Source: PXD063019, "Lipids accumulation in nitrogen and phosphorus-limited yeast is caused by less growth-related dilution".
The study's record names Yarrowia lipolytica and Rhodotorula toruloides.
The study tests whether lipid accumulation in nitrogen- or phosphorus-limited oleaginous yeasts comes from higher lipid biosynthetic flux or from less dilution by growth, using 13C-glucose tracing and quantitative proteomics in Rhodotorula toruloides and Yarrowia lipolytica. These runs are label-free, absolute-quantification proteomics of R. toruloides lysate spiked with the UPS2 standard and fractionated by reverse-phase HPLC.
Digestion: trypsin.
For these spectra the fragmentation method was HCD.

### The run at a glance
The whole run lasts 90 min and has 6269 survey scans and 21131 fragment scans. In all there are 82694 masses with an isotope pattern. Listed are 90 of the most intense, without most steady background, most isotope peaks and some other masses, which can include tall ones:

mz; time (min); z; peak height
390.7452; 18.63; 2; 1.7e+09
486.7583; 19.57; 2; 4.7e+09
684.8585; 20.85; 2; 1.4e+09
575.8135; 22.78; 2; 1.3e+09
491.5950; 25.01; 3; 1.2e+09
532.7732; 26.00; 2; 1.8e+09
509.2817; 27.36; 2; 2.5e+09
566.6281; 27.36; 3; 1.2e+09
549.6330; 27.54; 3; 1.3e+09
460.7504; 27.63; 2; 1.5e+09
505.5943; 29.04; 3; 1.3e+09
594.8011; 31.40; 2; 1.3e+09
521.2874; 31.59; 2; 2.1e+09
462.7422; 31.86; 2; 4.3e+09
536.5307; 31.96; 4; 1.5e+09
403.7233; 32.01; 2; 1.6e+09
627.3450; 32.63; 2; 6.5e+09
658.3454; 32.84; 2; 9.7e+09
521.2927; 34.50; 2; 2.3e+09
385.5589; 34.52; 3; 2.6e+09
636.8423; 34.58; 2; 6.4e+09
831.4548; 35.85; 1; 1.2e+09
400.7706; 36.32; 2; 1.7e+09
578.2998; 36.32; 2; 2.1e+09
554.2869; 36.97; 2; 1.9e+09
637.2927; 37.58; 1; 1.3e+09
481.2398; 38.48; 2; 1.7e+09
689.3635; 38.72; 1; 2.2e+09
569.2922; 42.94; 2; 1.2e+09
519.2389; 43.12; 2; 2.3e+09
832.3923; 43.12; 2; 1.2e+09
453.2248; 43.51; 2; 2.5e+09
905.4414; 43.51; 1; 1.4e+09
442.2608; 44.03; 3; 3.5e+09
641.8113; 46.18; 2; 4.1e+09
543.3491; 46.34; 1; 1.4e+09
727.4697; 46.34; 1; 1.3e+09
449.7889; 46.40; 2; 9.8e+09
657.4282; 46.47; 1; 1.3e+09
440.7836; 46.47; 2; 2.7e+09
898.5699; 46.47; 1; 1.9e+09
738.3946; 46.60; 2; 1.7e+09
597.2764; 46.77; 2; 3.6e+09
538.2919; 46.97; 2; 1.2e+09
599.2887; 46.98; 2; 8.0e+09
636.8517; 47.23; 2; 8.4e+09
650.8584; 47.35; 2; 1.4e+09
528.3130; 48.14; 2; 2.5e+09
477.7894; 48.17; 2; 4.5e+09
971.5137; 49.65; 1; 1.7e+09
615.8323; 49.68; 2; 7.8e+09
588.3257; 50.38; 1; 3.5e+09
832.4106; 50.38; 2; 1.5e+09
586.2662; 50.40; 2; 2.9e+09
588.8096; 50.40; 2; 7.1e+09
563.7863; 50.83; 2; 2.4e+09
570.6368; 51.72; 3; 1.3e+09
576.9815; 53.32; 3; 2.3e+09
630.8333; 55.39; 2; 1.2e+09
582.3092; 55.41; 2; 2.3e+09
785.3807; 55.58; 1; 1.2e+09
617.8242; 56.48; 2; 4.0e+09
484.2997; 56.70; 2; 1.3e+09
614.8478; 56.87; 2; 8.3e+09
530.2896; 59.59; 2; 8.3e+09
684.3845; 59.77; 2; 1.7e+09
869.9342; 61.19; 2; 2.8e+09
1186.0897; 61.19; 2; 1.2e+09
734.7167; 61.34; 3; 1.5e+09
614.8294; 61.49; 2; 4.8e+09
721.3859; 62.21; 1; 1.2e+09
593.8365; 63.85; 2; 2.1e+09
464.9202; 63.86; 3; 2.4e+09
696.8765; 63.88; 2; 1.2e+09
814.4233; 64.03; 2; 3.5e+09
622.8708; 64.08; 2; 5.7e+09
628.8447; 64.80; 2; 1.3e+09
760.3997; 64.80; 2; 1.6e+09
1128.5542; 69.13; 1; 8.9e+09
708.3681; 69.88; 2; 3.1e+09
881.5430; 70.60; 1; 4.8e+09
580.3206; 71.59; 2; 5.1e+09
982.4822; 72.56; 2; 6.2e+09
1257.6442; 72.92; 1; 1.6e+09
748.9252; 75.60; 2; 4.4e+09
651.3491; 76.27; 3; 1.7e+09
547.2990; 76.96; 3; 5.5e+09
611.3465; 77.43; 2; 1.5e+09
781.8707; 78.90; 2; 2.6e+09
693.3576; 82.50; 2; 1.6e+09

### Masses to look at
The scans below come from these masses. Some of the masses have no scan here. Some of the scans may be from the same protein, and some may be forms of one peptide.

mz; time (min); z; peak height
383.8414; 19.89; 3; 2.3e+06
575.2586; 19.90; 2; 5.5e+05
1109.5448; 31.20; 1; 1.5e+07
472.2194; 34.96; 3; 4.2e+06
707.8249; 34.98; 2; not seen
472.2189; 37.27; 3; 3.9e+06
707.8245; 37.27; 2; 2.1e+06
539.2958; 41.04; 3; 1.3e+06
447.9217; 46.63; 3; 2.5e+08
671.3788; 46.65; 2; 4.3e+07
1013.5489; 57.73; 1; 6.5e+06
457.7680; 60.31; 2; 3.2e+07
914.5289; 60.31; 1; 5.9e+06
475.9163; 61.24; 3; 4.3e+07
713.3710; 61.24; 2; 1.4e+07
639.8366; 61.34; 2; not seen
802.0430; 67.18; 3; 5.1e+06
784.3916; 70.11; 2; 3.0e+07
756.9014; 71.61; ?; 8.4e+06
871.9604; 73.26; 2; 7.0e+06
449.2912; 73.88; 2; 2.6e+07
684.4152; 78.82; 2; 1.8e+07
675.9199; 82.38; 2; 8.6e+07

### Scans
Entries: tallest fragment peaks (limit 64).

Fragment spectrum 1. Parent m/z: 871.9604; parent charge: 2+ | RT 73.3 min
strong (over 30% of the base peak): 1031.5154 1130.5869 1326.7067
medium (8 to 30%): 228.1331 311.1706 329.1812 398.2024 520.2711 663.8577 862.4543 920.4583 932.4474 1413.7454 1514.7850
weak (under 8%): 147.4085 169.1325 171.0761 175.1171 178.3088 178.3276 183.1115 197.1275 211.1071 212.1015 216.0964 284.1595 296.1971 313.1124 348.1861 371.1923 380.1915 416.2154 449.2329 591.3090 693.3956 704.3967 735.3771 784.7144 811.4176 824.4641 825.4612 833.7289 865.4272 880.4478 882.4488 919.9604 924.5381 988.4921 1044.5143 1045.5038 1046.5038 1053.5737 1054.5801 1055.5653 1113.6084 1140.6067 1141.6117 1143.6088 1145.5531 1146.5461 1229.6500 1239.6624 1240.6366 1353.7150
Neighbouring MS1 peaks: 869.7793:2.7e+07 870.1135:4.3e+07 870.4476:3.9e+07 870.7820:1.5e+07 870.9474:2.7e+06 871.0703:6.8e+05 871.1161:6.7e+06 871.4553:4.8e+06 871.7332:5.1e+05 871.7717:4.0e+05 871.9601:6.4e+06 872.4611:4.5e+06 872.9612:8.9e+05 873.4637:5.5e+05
Putative IDs: {"INTSPVVVC(+125.05)LAATGSGK selected as M+1": "99%"}
Source protein: BY PROTMAP: gi|342319447|gb|EGU11395.1| DEAH box polypeptide 36 [Rhodotorula glutinis ATCC 204091] (FGENESH: predicted gene_13.27, A0A0K3CT09)
Assignments: y4 = 348.19, y5 +T = 449.23, y6 +A = 520.27, y7 +A = 591.31, y8 +L = 704.40, y9 +C(+125.05) = 932.45, y10 +V = 1031.52, y11 +V = 1130.59, y12 +V = 1229.65, y13 +P = 1326.71, y13^2 = 663.86, y14 +S = 1413.75, y15 +T = 1514.79, b2 +IN = 228.13, b3 +T = 329.18, b4 +S = 416.22, b2-17 = 211.11, b3-18 = 311.17, b4-18 = 398.20, b7-18 = 693.40, parent-18^2 = 862.45, internal PV-28 = 169.13, internal PV = 197.13, internal NT = 216.10, internal SPV = 284.16, internal PVV = 296.20

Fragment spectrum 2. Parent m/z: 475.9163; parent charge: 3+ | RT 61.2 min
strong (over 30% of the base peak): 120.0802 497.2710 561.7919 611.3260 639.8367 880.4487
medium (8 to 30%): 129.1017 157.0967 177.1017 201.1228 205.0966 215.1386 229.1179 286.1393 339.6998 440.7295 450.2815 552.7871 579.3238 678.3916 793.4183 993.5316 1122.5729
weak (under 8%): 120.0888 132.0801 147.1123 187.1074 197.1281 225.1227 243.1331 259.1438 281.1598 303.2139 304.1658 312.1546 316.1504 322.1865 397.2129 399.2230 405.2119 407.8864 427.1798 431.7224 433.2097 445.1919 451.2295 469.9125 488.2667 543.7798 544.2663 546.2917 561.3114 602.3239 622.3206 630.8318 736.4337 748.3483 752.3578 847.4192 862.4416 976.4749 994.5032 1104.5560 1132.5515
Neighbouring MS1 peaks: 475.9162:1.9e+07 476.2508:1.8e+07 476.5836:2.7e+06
Putative IDs: {"FGVELSDVEFRK": "99%"}
Source protein: 5'-3' exoribonuclease (FGENESH: predicted gene_5.555, A0A0K3CBL7)
Assignments: y1 +K = 147.11, y2 +R = 303.21, y3 +F = 450.28, y4 +E = 579.32, y5 +V = 678.39, y5^2 = 339.70, y6 +D = 793.42, y6^2 = 397.21, y7 +S = 880.45, y7^2 = 440.73, y8 +L = 993.53, y8^2 = 497.27, y9 +E = 1122.57, y9^2 = 561.79, y10^2 +V = 611.33, y10^3 = 407.89, y11^2 +G = 639.84, b2 +FG = 205.10, b3 +V = 304.17, b4 +E = 433.21, b5 +L = 546.29, b7 +SD = 748.35, b8 +V = 847.42, y1-18 = 129.10, y4-18 = 561.31, y4-18^2 = 281.16, y7-18 = 862.44, y7-18^2 = 431.72, y8-18^2 = 488.27, y9-18 = 1104.56, y9-18^2 = 552.79, y10-18^2 = 602.32, y11-18^2 = 630.83, a2 = 177.10, a4 = 405.21, parent-18^3 = 469.91, internal GV = 157.10, internal LS = 201.12, internal EL-28 = 215.14, internal EL-18 = 225.12, internal VE = 229.12, internal EL = 243.13, internal GVE = 286.14, internal LSD = 316.15, internal GVEL = 399.22, internal ELSD = 445.19, imm. F = 120.08

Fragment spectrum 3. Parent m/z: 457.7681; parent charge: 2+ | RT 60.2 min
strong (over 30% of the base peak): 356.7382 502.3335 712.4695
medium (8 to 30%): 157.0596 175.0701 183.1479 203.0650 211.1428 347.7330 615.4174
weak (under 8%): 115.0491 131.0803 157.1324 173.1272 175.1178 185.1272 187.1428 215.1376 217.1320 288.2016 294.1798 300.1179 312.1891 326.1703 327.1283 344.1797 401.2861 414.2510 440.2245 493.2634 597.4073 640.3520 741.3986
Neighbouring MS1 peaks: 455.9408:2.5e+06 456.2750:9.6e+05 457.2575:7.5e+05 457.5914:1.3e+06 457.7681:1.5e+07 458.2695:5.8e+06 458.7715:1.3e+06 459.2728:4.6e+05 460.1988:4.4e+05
Putative IDs: {"SDPLTILR": "99%"}
Source protein: BY PROTMAP: gi|342319447|gb|EGU11395.1| DEAH box polypeptide 36 [Rhodotorula glutinis ATCC 204091] (FGENESH: predicted gene_13.27, A0A0K3CT09)
Assignments: y1 +R = 175.12, y2 +L = 288.20, y3 +I = 401.29, y4 +T = 502.33, y5 +L = 615.42, y6 +P = 712.47, y6^2 = 356.74, y7^2 +D = 414.25, b2 +SD = 203.07, b3 +P = 300.12, y5-18 = 597.41, y6-18^2 = 347.73, a2 = 175.07, internal PL-28 = 183.15, internal LT-28 = 187.14, internal PL = 211.14, internal LT = 215.14, internal PLT-18 = 294.18, internal PLT = 312.19, internal DPL = 326.17

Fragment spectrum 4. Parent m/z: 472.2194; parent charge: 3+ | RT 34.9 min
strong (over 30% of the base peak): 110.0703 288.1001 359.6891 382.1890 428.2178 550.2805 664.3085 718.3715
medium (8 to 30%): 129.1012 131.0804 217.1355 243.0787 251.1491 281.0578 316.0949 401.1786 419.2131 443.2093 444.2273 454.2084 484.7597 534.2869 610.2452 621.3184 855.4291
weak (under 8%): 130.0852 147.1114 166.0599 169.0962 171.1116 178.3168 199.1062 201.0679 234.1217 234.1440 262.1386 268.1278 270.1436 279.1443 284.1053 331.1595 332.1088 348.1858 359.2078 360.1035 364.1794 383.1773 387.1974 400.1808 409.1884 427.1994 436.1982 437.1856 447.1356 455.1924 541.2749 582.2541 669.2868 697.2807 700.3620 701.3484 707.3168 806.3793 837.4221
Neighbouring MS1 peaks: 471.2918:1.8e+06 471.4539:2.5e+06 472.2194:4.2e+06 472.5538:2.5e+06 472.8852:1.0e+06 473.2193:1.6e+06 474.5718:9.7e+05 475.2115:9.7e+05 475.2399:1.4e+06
Putative IDs: {"SC(+125.05)MIHPSSVNSK": "99%"}
Source protein: BY PROTMAP: gi|342319447|gb|EGU11395.1| DEAH box polypeptide 36 [Rhodotorula glutinis ATCC 204091] (FGENESH: predicted gene_13.27, A0A0K3CT09)
Assignments: y1 +K = 147.11, y2 +S = 234.14, y3 +N = 348.19, y5 +SV = 534.29, y6 +S = 621.32, y7 +P = 718.37, y7^2 = 359.69, y8 +H = 855.43, y8^2 = 428.22, y9^2 +I = 484.76, y10^2 +M = 550.28, y11^2 +C(+125.05) = 664.31, y11^3 = 443.21, b2 +SC(+125.05) = 316.09, b3 +M = 447.14, b5 +IH = 697.28, y1-18 = 129.10, y1-17 = 130.09, y3-17 = 331.16, y7-18 = 700.36, y7-17 = 701.35, y8-18 = 837.42, y8-18^2 = 419.21, y10-18^2 = 541.27, b10-18^2 = 582.25, a2 = 288.10, a5 = 669.29, internal IH = 251.15, internal C(+125.05)M-28 = 332.11, internal C(+125.05)M = 360.10, internal MIH = 382.19, internal C(+125.05)MIH = 610.25, imm. H = 110.07

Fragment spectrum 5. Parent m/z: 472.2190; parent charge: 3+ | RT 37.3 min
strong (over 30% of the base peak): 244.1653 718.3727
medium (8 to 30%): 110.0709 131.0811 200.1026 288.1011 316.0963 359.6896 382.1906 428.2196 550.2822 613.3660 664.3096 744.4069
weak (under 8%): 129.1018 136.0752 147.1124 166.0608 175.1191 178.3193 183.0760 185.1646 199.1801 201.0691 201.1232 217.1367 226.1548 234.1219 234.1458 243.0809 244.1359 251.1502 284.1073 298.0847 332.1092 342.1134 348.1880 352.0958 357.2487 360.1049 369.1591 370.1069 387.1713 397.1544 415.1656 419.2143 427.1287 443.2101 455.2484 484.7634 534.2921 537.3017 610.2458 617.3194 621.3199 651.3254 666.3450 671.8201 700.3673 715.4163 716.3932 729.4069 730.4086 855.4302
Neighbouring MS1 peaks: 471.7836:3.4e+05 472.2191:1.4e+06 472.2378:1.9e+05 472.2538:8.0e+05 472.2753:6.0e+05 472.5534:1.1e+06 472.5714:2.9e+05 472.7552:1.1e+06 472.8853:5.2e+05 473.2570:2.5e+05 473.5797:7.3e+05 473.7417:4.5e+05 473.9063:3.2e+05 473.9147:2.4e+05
The same precursor as scan 4, but 2 min later. Shared peaks include that scan's y7, y7^2, y8, y8^2, y9^2, y10^2, y11^2 and y11^3.
Putative IDs: {"SC(+125.05)MIHPSSVNSK": "99%"}
Source protein: BY PROTMAP: gi|342319447|gb|EGU11395.1| DEAH box polypeptide 36 [Rhodotorula glutinis ATCC 204091] (FGENESH: predicted gene_13.27, A0A0K3CT09)
Assignments: y1 +K = 147.11, y2 +S = 234.15, y3 +N = 348.19, y5 +SV = 534.29, y6 +S = 621.32, y7 +P = 718.37, y7^2 = 359.69, y8 +H = 855.43, y8^2 = 428.22, y9^2 +I = 484.76, y10^2 +M = 550.28, y11^2 +C(+125.05) = 664.31, y11^3 = 443.21, b2 +SC(+125.05) = 316.10, y1-18 = 129.10, y7-18 = 700.37, y8-18^2 = 419.21, b2-18 = 298.08, a2 = 288.10, internal IH = 251.15, internal C(+125.05)M-28 = 332.11, internal C(+125.05)M = 360.10, internal MIH = 382.19, internal C(+125.05)MIH = 610.25, imm. H = 110.07

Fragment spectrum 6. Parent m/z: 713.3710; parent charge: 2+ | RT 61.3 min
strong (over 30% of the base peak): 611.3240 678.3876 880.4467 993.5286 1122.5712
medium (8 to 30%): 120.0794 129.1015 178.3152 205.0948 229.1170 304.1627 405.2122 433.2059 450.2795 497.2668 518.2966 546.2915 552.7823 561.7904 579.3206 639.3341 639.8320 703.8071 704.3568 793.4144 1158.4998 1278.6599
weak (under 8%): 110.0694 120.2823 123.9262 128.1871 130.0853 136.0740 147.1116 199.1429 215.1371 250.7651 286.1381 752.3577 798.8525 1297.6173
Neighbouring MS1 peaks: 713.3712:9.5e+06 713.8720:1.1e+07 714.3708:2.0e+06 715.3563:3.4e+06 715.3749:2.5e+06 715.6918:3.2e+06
The same neutral mass as scan 2, in a different charge state and at about the same time. The peaks in common include that scan's y6, y7, y8, y8^2, y9, y9^2, y10^2 and y11^2.
Putative IDs: {"FGVELSDVEFRK": "99%"}
Source protein: 5'-3' exoribonuclease (FGENESH: predicted gene_5.555, A0A0K3CBL7)
Assignments: y1 +K = 147.11, y3 +FR = 450.28, y4 +E = 579.32, y5 +V = 678.39, y6 +D = 793.41, y7 +S = 880.45, y8 +L = 993.53, y8^2 = 497.27, y9 +E = 1122.57, y9^2 = 561.79, y10^2 +V = 611.32, y11 +G = 1278.66, y11^2 = 639.83, b2 +FG = 205.09, b3 +V = 304.16, b4 +E = 433.21, b5 +L = 546.29, y1-18 = 129.10, y1-17 = 130.09, y9-18^2 = 552.78, a4 = 405.21, a5 = 518.30, parent-18^2 = 704.36, internal VE = 229.12, internal GVE = 286.14, imm. F = 120.08

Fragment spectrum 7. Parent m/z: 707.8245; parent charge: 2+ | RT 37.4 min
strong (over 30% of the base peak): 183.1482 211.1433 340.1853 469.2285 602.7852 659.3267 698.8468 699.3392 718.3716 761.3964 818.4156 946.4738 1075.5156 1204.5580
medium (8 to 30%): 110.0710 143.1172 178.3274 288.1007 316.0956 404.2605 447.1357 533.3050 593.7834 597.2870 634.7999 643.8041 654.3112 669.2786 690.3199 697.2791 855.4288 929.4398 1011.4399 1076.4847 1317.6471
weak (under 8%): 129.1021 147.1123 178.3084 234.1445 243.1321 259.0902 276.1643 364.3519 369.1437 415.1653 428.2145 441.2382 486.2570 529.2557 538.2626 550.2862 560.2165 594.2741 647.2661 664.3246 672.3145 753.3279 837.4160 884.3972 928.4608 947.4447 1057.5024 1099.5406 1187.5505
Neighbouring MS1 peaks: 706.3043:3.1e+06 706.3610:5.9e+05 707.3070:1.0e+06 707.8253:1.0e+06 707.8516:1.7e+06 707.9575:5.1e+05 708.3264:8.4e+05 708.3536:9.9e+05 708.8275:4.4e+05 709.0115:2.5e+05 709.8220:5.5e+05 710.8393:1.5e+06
The same neutral mass as scan 5, at another charge and at about the same time. Recurring here: scan 5's b2, y1, y2, y7, y8, y8^2 and y10^2.
Putative IDs: {"SC(+125.05)MIHPSSVNSK": "99%"}
Source protein: BY PROTMAP: gi|342319447|gb|EGU11395.1| DEAH box polypeptide 36 [Rhodotorula glutinis ATCC 204091] (FGENESH: predicted gene_13.27, A0A0K3CT09)
Assignments: y1 +K = 147.11, y2 +S = 234.14, y7 = 718.37, y8 +H = 855.43, y8^2 = 428.21, y10^2 +MI = 550.29, b2 +SC(+125.05) = 316.10, b3 +M = 447.14, b4 +I = 560.22, b5 +H = 697.28, y1-18 = 129.10, y8-18 = 837.42, a2 = 288.10, a5 = 669.28, imm. H = 110.07

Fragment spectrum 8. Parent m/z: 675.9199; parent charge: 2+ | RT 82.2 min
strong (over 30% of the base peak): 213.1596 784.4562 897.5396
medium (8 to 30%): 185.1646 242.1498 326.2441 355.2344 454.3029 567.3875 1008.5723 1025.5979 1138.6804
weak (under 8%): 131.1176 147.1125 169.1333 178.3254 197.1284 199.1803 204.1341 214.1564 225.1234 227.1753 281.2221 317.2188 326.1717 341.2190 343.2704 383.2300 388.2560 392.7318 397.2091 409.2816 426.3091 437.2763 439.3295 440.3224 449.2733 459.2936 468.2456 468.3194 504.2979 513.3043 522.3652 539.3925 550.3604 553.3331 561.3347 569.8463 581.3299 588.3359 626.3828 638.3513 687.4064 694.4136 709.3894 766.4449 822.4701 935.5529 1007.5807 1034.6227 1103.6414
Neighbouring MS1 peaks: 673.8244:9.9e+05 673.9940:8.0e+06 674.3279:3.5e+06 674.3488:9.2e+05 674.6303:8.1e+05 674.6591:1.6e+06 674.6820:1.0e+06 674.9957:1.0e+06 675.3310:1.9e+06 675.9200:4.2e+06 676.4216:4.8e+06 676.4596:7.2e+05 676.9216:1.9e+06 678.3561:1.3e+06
Putative IDs: {"VLLQLPVEAAIGK": "99%"}
Source protein: BY PROTMAP: gi|342319447|gb|EGU11395.1| DEAH box polypeptide 36 [Rhodotorula glutinis ATCC 204091] (FGENESH: predicted gene_13.27, A0A0K3CT09)
Assignments: y1 +K = 147.11, y2 +G = 204.13, y3 +I = 317.22, y4 +A = 388.26, y5 +A = 459.29, y6 +E = 588.34, y7 +V = 687.41, y8 +P = 784.46, y8^2 = 392.73, y9 +L = 897.54, y9^2 = 449.27, y10 +Q = 1025.60, y10^2 = 513.30, y11 +L = 1138.68, y11^2 = 569.85, y12^2 +L = 626.38, b2 +VL = 213.16, b3 +L = 326.24, b4 +Q = 454.30, b5 +L = 567.39, b10 = 1034.62, y8-18 = 766.44, y10-18 = 1007.58, y10-17 = 1008.57, y10-18^2 = 504.30, y11-17^2 = 561.33, b4-17 = 437.28, b5-17 = 550.36, a2 = 185.16, a4 = 426.31, a5 = 539.39, internal PV-28 = 169.13, internal PV = 197.13, internal LL-28 = 199.18, internal LQ-28 = 214.16, internal LL = 227.18, internal LQ = 242.15, internal PVE = 326.17, internal LLQ = 355.23, internal PVEA = 397.21, internal PVEAA = 468.25, internal LLQL = 468.32, internal PVEAAI = 581.33

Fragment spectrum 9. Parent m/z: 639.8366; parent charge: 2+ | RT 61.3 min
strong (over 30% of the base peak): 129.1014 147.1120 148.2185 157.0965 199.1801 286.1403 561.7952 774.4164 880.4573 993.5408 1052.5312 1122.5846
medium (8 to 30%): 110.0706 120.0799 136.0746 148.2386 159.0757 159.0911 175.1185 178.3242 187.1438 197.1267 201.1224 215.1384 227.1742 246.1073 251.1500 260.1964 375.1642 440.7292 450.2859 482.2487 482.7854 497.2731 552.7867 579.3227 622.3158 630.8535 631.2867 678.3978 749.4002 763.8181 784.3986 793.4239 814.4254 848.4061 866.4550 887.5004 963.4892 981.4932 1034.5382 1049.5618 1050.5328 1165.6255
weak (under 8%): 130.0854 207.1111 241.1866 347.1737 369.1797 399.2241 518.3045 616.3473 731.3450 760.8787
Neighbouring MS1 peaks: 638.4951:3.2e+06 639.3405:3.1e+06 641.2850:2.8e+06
Relative to scan 2, the neutral mass is about 147.07 Da lighter. The peaks in common include that scan's y5, y6, y7, y7^2, y8, y8^2, y9 and y9^2. Moved by the same mass: scan 2's b3 to 157.10 (b2 here), b4 to 286.14 (b3 here), b5 to 399.22 (b4 here).
Putative IDs: {"GVELSDVEFRK": "99%"}
Source protein: 5'-3' exoribonuclease (FGENESH: predicted gene_5.555, A0A0K3CBL7)
Assignments: y1 +K = 147.11, y3 +FR = 450.29, y4 +E = 579.32, y5 +V = 678.40, y6 +D = 793.42, y7 +S = 880.46, y7^2 = 440.73, y8 +L = 993.54, y8^2 = 497.27, y9 +E = 1122.58, y9^2 = 561.80, b2 +GV = 157.10, b3 +E = 286.14, b4 +L = 399.22, y1-17 = 130.09, y9-18^2 = 552.79, a2 = 129.10, internal LS = 201.12, imm. F = 120.08

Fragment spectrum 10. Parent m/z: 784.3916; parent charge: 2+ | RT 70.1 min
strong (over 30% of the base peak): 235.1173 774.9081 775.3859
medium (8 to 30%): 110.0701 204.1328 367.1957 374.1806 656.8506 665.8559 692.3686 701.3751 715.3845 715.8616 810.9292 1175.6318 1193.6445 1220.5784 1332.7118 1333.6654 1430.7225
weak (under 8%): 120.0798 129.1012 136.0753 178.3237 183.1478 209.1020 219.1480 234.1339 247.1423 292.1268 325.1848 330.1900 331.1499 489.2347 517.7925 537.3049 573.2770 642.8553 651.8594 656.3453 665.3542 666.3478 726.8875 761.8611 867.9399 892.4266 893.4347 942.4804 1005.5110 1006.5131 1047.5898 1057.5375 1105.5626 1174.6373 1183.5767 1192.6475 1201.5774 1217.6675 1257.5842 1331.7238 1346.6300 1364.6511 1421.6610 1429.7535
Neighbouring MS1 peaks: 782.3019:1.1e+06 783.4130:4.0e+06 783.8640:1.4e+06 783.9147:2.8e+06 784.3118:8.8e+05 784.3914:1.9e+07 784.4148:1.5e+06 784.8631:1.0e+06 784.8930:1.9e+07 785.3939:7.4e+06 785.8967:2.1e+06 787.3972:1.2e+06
Putative IDs: {"HPLYDYIEGLYGK": "99%"}
Source protein: 5'-3' exoribonuclease (FGENESH: predicted gene_5.555, A0A0K3CBL7)
Assignments: y2 +GK = 204.13, y3 +Y = 367.20, y5 +GL = 537.30, y6 +E = 666.35, y8 +YI = 942.48, y9 +D = 1057.54, y10 +Y = 1220.58, y11 +L = 1333.67, y12 +P = 1430.72, y12^2 = 715.86, b2 +HP = 235.12, b10 = 1201.58, b11 +Y = 1364.65, b12 +G = 1421.66, y1-18 = 129.10, b3-18 = 330.19, b10-18 = 1183.58, b11-18 = 1346.63, parent-18^2 = 775.39, internal PLYD = 489.23, imm. H = 110.07, imm. Y = 136.08

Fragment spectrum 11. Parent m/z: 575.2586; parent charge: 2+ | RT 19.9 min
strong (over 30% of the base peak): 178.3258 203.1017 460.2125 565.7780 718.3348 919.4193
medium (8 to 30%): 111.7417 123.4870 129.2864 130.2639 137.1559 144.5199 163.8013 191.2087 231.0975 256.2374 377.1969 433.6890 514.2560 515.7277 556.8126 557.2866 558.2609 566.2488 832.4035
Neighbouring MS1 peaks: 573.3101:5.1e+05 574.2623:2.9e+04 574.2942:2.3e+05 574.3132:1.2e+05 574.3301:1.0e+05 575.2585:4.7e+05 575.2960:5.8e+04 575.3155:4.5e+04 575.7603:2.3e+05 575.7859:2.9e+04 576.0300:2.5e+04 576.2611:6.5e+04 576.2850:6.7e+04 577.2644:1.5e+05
Putative IDs: {"TESNGFHAMR": "99%"}
Source protein: 5'-3' exoribonuclease (FGENESH: predicted gene_5.555, A0A0K3CBL7)
Assignments: y3 +AMR = 377.20, y4 +H = 514.26, y8 = 919.42, y8^2 = 460.21, b2 +TE = 231.10, y9-18^2 = 515.73, a2 = 203.10, parent-18^2 = 566.25

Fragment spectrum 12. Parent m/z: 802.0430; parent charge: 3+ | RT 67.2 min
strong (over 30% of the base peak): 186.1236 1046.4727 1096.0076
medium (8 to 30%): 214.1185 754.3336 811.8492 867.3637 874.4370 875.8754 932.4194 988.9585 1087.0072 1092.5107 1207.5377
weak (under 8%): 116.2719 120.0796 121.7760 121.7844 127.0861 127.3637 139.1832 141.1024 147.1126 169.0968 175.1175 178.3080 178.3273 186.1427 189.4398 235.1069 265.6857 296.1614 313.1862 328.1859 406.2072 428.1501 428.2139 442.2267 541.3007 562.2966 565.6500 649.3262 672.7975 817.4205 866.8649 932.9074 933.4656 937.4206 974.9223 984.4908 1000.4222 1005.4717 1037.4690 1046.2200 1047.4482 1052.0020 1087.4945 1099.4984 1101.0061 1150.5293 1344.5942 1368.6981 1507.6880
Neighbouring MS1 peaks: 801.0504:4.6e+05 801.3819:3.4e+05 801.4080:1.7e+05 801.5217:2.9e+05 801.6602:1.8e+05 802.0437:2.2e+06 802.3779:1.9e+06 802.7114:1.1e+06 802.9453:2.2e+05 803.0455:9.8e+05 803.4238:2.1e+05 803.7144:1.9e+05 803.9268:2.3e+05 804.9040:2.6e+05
Putative IDs: {"NVVDLIQDYHN(+0.98)SMGPASGVGSSR": "99%"}
Source protein: BY PROTMAP: gi|342319447|gb|EGU11395.1| DEAH box polypeptide 36 [Rhodotorula glutinis ATCC 204091] (FGENESH: predicted gene_13.27, A0A0K3CT09)
Assignments: y1 +R = 175.12, y4 +GSS = 406.21, y6 +GV = 562.30, y7 +S = 649.33, y9 +PA = 817.42, y10 +G = 874.44, y11 +M = 1005.47, y12 +S = 1092.51, y13 +N(+0.98) = 1207.54, y14 +H = 1344.59, y14^2 = 672.80, y15^2 +Y = 754.33, y16^2 +D = 811.85, y17^2 +Q = 875.88, y18^2 +I = 932.42, y19^2 +L = 988.96, y20^2 +D = 1046.47, y21^2 +V = 1096.01, b2 +NV = 214.12, b3 +V = 313.19, b4 +D = 428.21, b5 +L = 541.30, y17-18^2 = 866.86, y17-17^2 = 867.36, y20-18^2 = 1037.47, y21-18^2 = 1087.01, y21-17^2 = 1087.49, b3-17 = 296.16, a2 = 186.12, internal PA-28 = 141.10, internal PA = 169.10, internal VDL = 328.19

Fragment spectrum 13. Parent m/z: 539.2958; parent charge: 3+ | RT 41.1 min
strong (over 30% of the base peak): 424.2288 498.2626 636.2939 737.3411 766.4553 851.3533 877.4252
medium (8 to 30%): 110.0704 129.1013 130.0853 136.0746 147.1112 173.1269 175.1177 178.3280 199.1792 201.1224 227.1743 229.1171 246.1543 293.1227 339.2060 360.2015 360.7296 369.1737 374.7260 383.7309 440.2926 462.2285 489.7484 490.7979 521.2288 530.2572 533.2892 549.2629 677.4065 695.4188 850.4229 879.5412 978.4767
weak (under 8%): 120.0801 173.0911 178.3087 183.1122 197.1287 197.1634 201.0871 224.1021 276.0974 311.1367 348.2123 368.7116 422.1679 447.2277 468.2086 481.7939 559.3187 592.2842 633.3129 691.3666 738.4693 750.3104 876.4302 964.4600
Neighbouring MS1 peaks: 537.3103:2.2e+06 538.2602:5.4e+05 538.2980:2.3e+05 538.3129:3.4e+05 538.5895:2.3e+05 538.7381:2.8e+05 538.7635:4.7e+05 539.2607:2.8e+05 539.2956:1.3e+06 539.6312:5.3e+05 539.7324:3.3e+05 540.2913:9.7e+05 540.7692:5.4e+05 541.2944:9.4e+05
Putative IDs: {"LRGIPGTAITSSSEAR": "99%"}
Source protein: Proteophosphoglycan ppg4 (FGENESH: predicted gene_15.29, A0A0K3CQC2)
Assignments: y1 +R = 175.12, y2 +A = 246.15, y4 +SE = 462.23, y5 +S = 549.26, y6 +S = 636.29, y7 +T = 737.34, y7^2 = 369.17, y8 +I = 850.42, b4 = 440.29, b7 +PGT = 695.42, b7^2 = 348.21, b8 +A = 766.46, b8^2 = 383.73, b9 +I = 879.54, b10^2 +T = 490.80, b7-18 = 677.41, b7-18^2 = 339.21, b8-18^2 = 374.73, b10-18^2 = 481.79, parent-18^3 = 533.29, internal TA = 173.09, internal EA = 201.09

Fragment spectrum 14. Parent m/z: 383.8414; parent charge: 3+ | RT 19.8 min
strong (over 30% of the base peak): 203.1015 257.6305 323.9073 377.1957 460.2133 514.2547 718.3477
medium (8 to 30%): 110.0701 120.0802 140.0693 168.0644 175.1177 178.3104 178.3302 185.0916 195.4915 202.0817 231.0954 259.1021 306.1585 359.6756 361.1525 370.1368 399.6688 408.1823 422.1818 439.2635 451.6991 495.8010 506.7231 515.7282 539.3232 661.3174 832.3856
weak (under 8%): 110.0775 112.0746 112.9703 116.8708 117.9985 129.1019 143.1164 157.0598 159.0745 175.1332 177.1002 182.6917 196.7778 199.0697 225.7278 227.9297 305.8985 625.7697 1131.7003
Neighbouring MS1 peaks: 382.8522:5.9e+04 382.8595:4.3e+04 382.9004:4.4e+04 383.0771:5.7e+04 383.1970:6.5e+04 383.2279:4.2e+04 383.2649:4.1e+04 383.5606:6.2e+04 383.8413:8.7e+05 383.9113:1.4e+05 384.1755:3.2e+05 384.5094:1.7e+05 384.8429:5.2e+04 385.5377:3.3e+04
Same neutral mass as scan 11, at another charge and at about the same time. The peaks in common include scan 11's b2, y3, y4 and y8^2.
Putative IDs: {"TESNGFHAMR": "99%"}
Source protein: 5'-3' exoribonuclease (FGENESH: predicted gene_5.555, A0A0K3CBL7)
Assignments: y1 +R = 175.12, y2 +M = 306.16, y3 +A = 377.20, y4 +H = 514.25, y4^2 = 257.63, y5 +F = 661.32, y6 +G = 718.35, y6^2 = 359.68, y7 +N = 832.39, y8^2 +S = 460.21, b2 +TE = 231.10, y7-17^2 = 408.18, y8-17^2 = 451.70, y9-18^2 = 515.73, a2 = 203.10, internal SN = 202.08, internal SNG = 259.10, imm. H = 110.07, imm. F = 120.08

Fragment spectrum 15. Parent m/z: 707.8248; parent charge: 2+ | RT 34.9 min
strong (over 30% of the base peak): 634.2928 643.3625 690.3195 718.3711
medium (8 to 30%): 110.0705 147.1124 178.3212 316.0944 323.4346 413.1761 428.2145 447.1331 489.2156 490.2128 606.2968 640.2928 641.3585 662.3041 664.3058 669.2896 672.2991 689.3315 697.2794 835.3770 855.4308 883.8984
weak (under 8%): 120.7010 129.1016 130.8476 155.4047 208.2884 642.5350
The same neutral mass as scan 5, in a different charge state, but 2 min earlier. Recurring here: scan 5's b2, y1, y7, y8, y8^2 and y11^2.
Putative IDs: {"SC(+125.05)MIHPSSVNSK": "99%"}
Source protein: BY PROTMAP: gi|342319447|gb|EGU11395.1| DEAH box polypeptide 36 [Rhodotorula glutinis ATCC 204091] (FGENESH: predicted gene_13.27, A0A0K3CT09)
Assignments: y1 +K = 147.11, y7 = 718.37, y8 +H = 855.43, y8^2 = 428.21, y11^2 +C(+125.05)MI = 664.31, b2 +SC(+125.05) = 316.09, b3 +M = 447.13, b5 +IH = 697.28, y1-18 = 129.10, imm. H = 110.07

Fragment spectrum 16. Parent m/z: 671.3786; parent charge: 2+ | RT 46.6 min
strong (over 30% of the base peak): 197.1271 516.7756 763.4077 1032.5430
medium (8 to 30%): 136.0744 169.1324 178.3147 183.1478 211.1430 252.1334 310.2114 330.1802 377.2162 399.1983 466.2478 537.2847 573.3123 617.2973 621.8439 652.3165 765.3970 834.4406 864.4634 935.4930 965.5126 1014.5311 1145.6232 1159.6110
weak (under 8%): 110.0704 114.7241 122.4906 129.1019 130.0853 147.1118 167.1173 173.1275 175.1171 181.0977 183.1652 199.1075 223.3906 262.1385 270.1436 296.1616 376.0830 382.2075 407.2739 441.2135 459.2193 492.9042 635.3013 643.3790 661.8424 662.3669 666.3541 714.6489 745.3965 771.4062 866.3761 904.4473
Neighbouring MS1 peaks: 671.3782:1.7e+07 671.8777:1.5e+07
Putative IDs: {"VPLPTAPGPLHDK": "99%"}
Source protein: BY PROTMAP: gi|342319447|gb|EGU11395.1| DEAH box polypeptide 36 [Rhodotorula glutinis ATCC 204091] (FGENESH: predicted gene_13.27, A0A0K3CT09)
Assignments: y1 +K = 147.11, y2 +D = 262.14, y3 +H = 399.20, y6 +GPL = 666.35, y7 +P = 763.41, y7^2 = 382.21, y8 +A = 834.44, y9 +T = 935.49, y10 +P = 1032.54, y10^2 = 516.78, y11 +L = 1145.62, y11^2 = 573.31, y12^2 +P = 621.84, b2 +VP = 197.13, b3 +L = 310.21, y1-18 = 129.10, y1-17 = 130.09, y7-18 = 745.40, y10-18 = 1014.53, a2 = 169.13, parent-18^2 = 662.37, internal PT-18 = 181.10, internal PL-28 = 183.15, internal PT = 199.11, internal PL = 211.14, internal PGP = 252.13, internal PTA = 270.14, internal PGPLHD = 617.30, imm. H = 110.07

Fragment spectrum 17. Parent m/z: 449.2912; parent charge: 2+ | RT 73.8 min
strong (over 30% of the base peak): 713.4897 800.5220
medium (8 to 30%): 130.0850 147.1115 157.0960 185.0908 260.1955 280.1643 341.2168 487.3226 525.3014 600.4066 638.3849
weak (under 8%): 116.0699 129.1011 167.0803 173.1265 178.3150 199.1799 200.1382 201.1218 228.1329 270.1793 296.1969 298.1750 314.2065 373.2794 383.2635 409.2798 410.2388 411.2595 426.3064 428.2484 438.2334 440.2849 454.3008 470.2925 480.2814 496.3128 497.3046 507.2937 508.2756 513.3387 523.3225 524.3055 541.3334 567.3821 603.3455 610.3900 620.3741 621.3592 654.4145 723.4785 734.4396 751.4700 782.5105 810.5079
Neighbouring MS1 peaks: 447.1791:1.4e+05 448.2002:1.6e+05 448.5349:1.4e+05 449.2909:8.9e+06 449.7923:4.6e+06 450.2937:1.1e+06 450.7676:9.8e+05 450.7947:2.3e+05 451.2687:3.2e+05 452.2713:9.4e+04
Putative IDs: {"PSLLNILK": "99%"}
Source protein: BY PROTMAP: gi|342319447|gb|EGU11395.1| DEAH box polypeptide 36 [Rhodotorula glutinis ATCC 204091] (FGENESH: predicted gene_13.27, A0A0K3CT09)
Assignments: y1 +K = 147.11, y2 +L = 260.20, y3 +I = 373.28, y4 +N = 487.32, y5 +L = 600.41, y6 +L = 713.49, y7 +S = 800.52, b2 +PS = 185.09, b3 +L = 298.18, b4 +L = 411.26, b5 +N = 525.30, b6 +I = 638.38, b7 +L = 751.47, y1-18 = 129.10, y1-17 = 130.09, y4-17 = 470.29, y7-18 = 782.51, b2-18 = 167.08, b3-18 = 280.16, b5-18 = 507.29, b5-17 = 508.28, b6-18 = 620.37, b6-17 = 621.36, b7-17 = 734.44, a2 = 157.10, a3 = 270.18, a4 = 383.26, a5 = 497.30, a6 = 610.39, a7 = 723.48, parent-18^2 = 440.28, internal SL-28 = 173.13, internal LN-28 = 200.14, internal SL = 201.12, internal LN = 228.13, internal SLL-18 = 296.20, internal SLL = 314.21, internal LLN = 341.22, internal SLLN = 428.25, internal LLNI = 454.30

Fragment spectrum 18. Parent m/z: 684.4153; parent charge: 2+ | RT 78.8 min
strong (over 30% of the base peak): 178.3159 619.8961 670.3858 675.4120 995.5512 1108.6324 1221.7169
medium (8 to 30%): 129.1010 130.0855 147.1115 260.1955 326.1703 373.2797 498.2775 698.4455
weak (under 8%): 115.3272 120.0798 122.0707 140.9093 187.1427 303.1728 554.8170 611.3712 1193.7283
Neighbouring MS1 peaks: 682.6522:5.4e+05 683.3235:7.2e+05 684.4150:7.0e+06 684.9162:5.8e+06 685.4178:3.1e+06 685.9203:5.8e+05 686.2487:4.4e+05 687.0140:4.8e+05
Putative IDs: {"ERTGILPLDILK": "90%"}
Source protein: FGENESH: predicted gene_2.392 protein (FGENESH: predicted gene_2.392, A0A0K3C9P9)
Assignments: y1 +K = 147.11, y2 +L = 260.20, y3 +I = 373.28, y6 +PLD = 698.45, y11^2 = 619.90, b6 = 670.39, b9 +PLD = 995.55, b9^2 = 498.28, b10 +I = 1108.63, b10^2 = 554.82, b11 +L = 1221.72, b11^2 = 611.37, y1-18 = 129.10, y1-17 = 130.09, a11 = 1193.73, parent-18^2 = 675.41, internal PLD = 326.17

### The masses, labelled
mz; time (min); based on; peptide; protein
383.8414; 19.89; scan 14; TESNGFHAMR; 5'-3' exoribonuclease (A0A0K3CBL7)
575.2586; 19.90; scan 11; TESNGFHAMR; 5'-3' exoribonuclease (A0A0K3CBL7)
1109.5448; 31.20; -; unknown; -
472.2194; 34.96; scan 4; SC(+125.05)MIHPSSVNSK; BY PROTMAP: gi|342319447|gb|EGU11395.1| DEAH box polypeptide 36 [Rhodotorula glutinis ATCC 204091] (A0A0K3CT09)
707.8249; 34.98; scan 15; SC(+125.05)MIHPSSVNSK; BY PROTMAP: gi|342319447|gb|EGU11395.1| DEAH box polypeptide 36 [Rhodotorula glutinis ATCC 204091] (A0A0K3CT09)
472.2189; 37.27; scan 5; SC(+125.05)MIHPSSVNSK; BY PROTMAP: gi|342319447|gb|EGU11395.1| DEAH box polypeptide 36 [Rhodotorula glutinis ATCC 204091] (A0A0K3CT09)
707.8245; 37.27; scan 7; SC(+125.05)MIHPSSVNSK; BY PROTMAP: gi|342319447|gb|EGU11395.1| DEAH box polypeptide 36 [Rhodotorula glutinis ATCC 204091] (A0A0K3CT09)
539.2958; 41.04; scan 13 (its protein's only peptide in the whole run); LRGIPGTAITSSSEAR; Proteophosphoglycan ppg4 (A0A0K3CQC2) (rests on one peptide)
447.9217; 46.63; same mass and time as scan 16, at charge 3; VPLPTAPGPLHDK; BY PROTMAP: gi|342319447|gb|EGU11395.1| DEAH box polypeptide 36 [Rhodotorula glutinis ATCC 204091] (A0A0K3CT09)
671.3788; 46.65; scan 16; VPLPTAPGPLHDK; BY PROTMAP: gi|342319447|gb|EGU11395.1| DEAH box polypeptide 36 [Rhodotorula glutinis ATCC 204091] (A0A0K3CT09)
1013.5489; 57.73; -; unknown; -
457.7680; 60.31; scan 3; SDPLTILR; BY PROTMAP: gi|342319447|gb|EGU11395.1| DEAH box polypeptide 36 [Rhodotorula glutinis ATCC 204091] (A0A0K3CT09)
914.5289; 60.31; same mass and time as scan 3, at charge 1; SDPLTILR; BY PROTMAP: gi|342319447|gb|EGU11395.1| DEAH box polypeptide 36 [Rhodotorula glutinis ATCC 204091] (A0A0K3CT09)
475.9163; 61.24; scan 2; FGVELSDVEFRK; 5'-3' exoribonuclease (A0A0K3CBL7)
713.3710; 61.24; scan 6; FGVELSDVEFRK; 5'-3' exoribonuclease (A0A0K3CBL7)
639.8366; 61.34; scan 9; GVELSDVEFRK; 5'-3' exoribonuclease (A0A0K3CBL7)
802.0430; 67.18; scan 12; NVVDLIQDYHN(+0.98)SMGPASGVGSSR; BY PROTMAP: gi|342319447|gb|EGU11395.1| DEAH box polypeptide 36 [Rhodotorula glutinis ATCC 204091] (A0A0K3CT09)
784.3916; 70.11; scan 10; HPLYDYIEGLYGK; 5'-3' exoribonuclease (A0A0K3CBL7)
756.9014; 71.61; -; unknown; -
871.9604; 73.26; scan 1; INTSPVVVC(+125.05)LAATGSGK selected as M+1; BY PROTMAP: gi|342319447|gb|EGU11395.1| DEAH box polypeptide 36 [Rhodotorula glutinis ATCC 204091] (A0A0K3CT09)
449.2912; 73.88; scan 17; PSLLNILK; BY PROTMAP: gi|342319447|gb|EGU11395.1| DEAH box polypeptide 36 [Rhodotorula glutinis ATCC 204091] (A0A0K3CT09)
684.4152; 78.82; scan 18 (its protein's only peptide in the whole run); ERTGILPLDILK; FGENESH: predicted gene_2.392 protein (A0A0K3C9P9) (rests on one peptide)
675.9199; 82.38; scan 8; VLLQLPVEAAIGK; BY PROTMAP: gi|342319447|gb|EGU11395.1| DEAH box polypeptide 36 [Rhodotorula glutinis ATCC 204091] (A0A0K3CT09)

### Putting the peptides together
- Scans 1, 3, 4, 5, 7, 8, 12, 15, 16 and 17: 7 peptides of BY PROTMAP: gi|342319447|gb|EGU11395.1| DEAH box polypeptide 36 [Rhodotorula glutinis ATCC 204091] (FGENESH: predicted gene_13.27, A0A0K3CT09). These scans cover residues 75-87, 522-538, 1006-1018, 1069-1076, 1105-1112, 1196-1207 and 1366-1388 of its 2277 residues.
- Scans 2, 6, 9, 10, 11 and 14: 4 peptides of 5'-3' exoribonuclease (FGENESH: predicted gene_5.555, A0A0K3CBL7). These scans cover residues 698-709, 862-874 and 966-975 of its 1144 residues.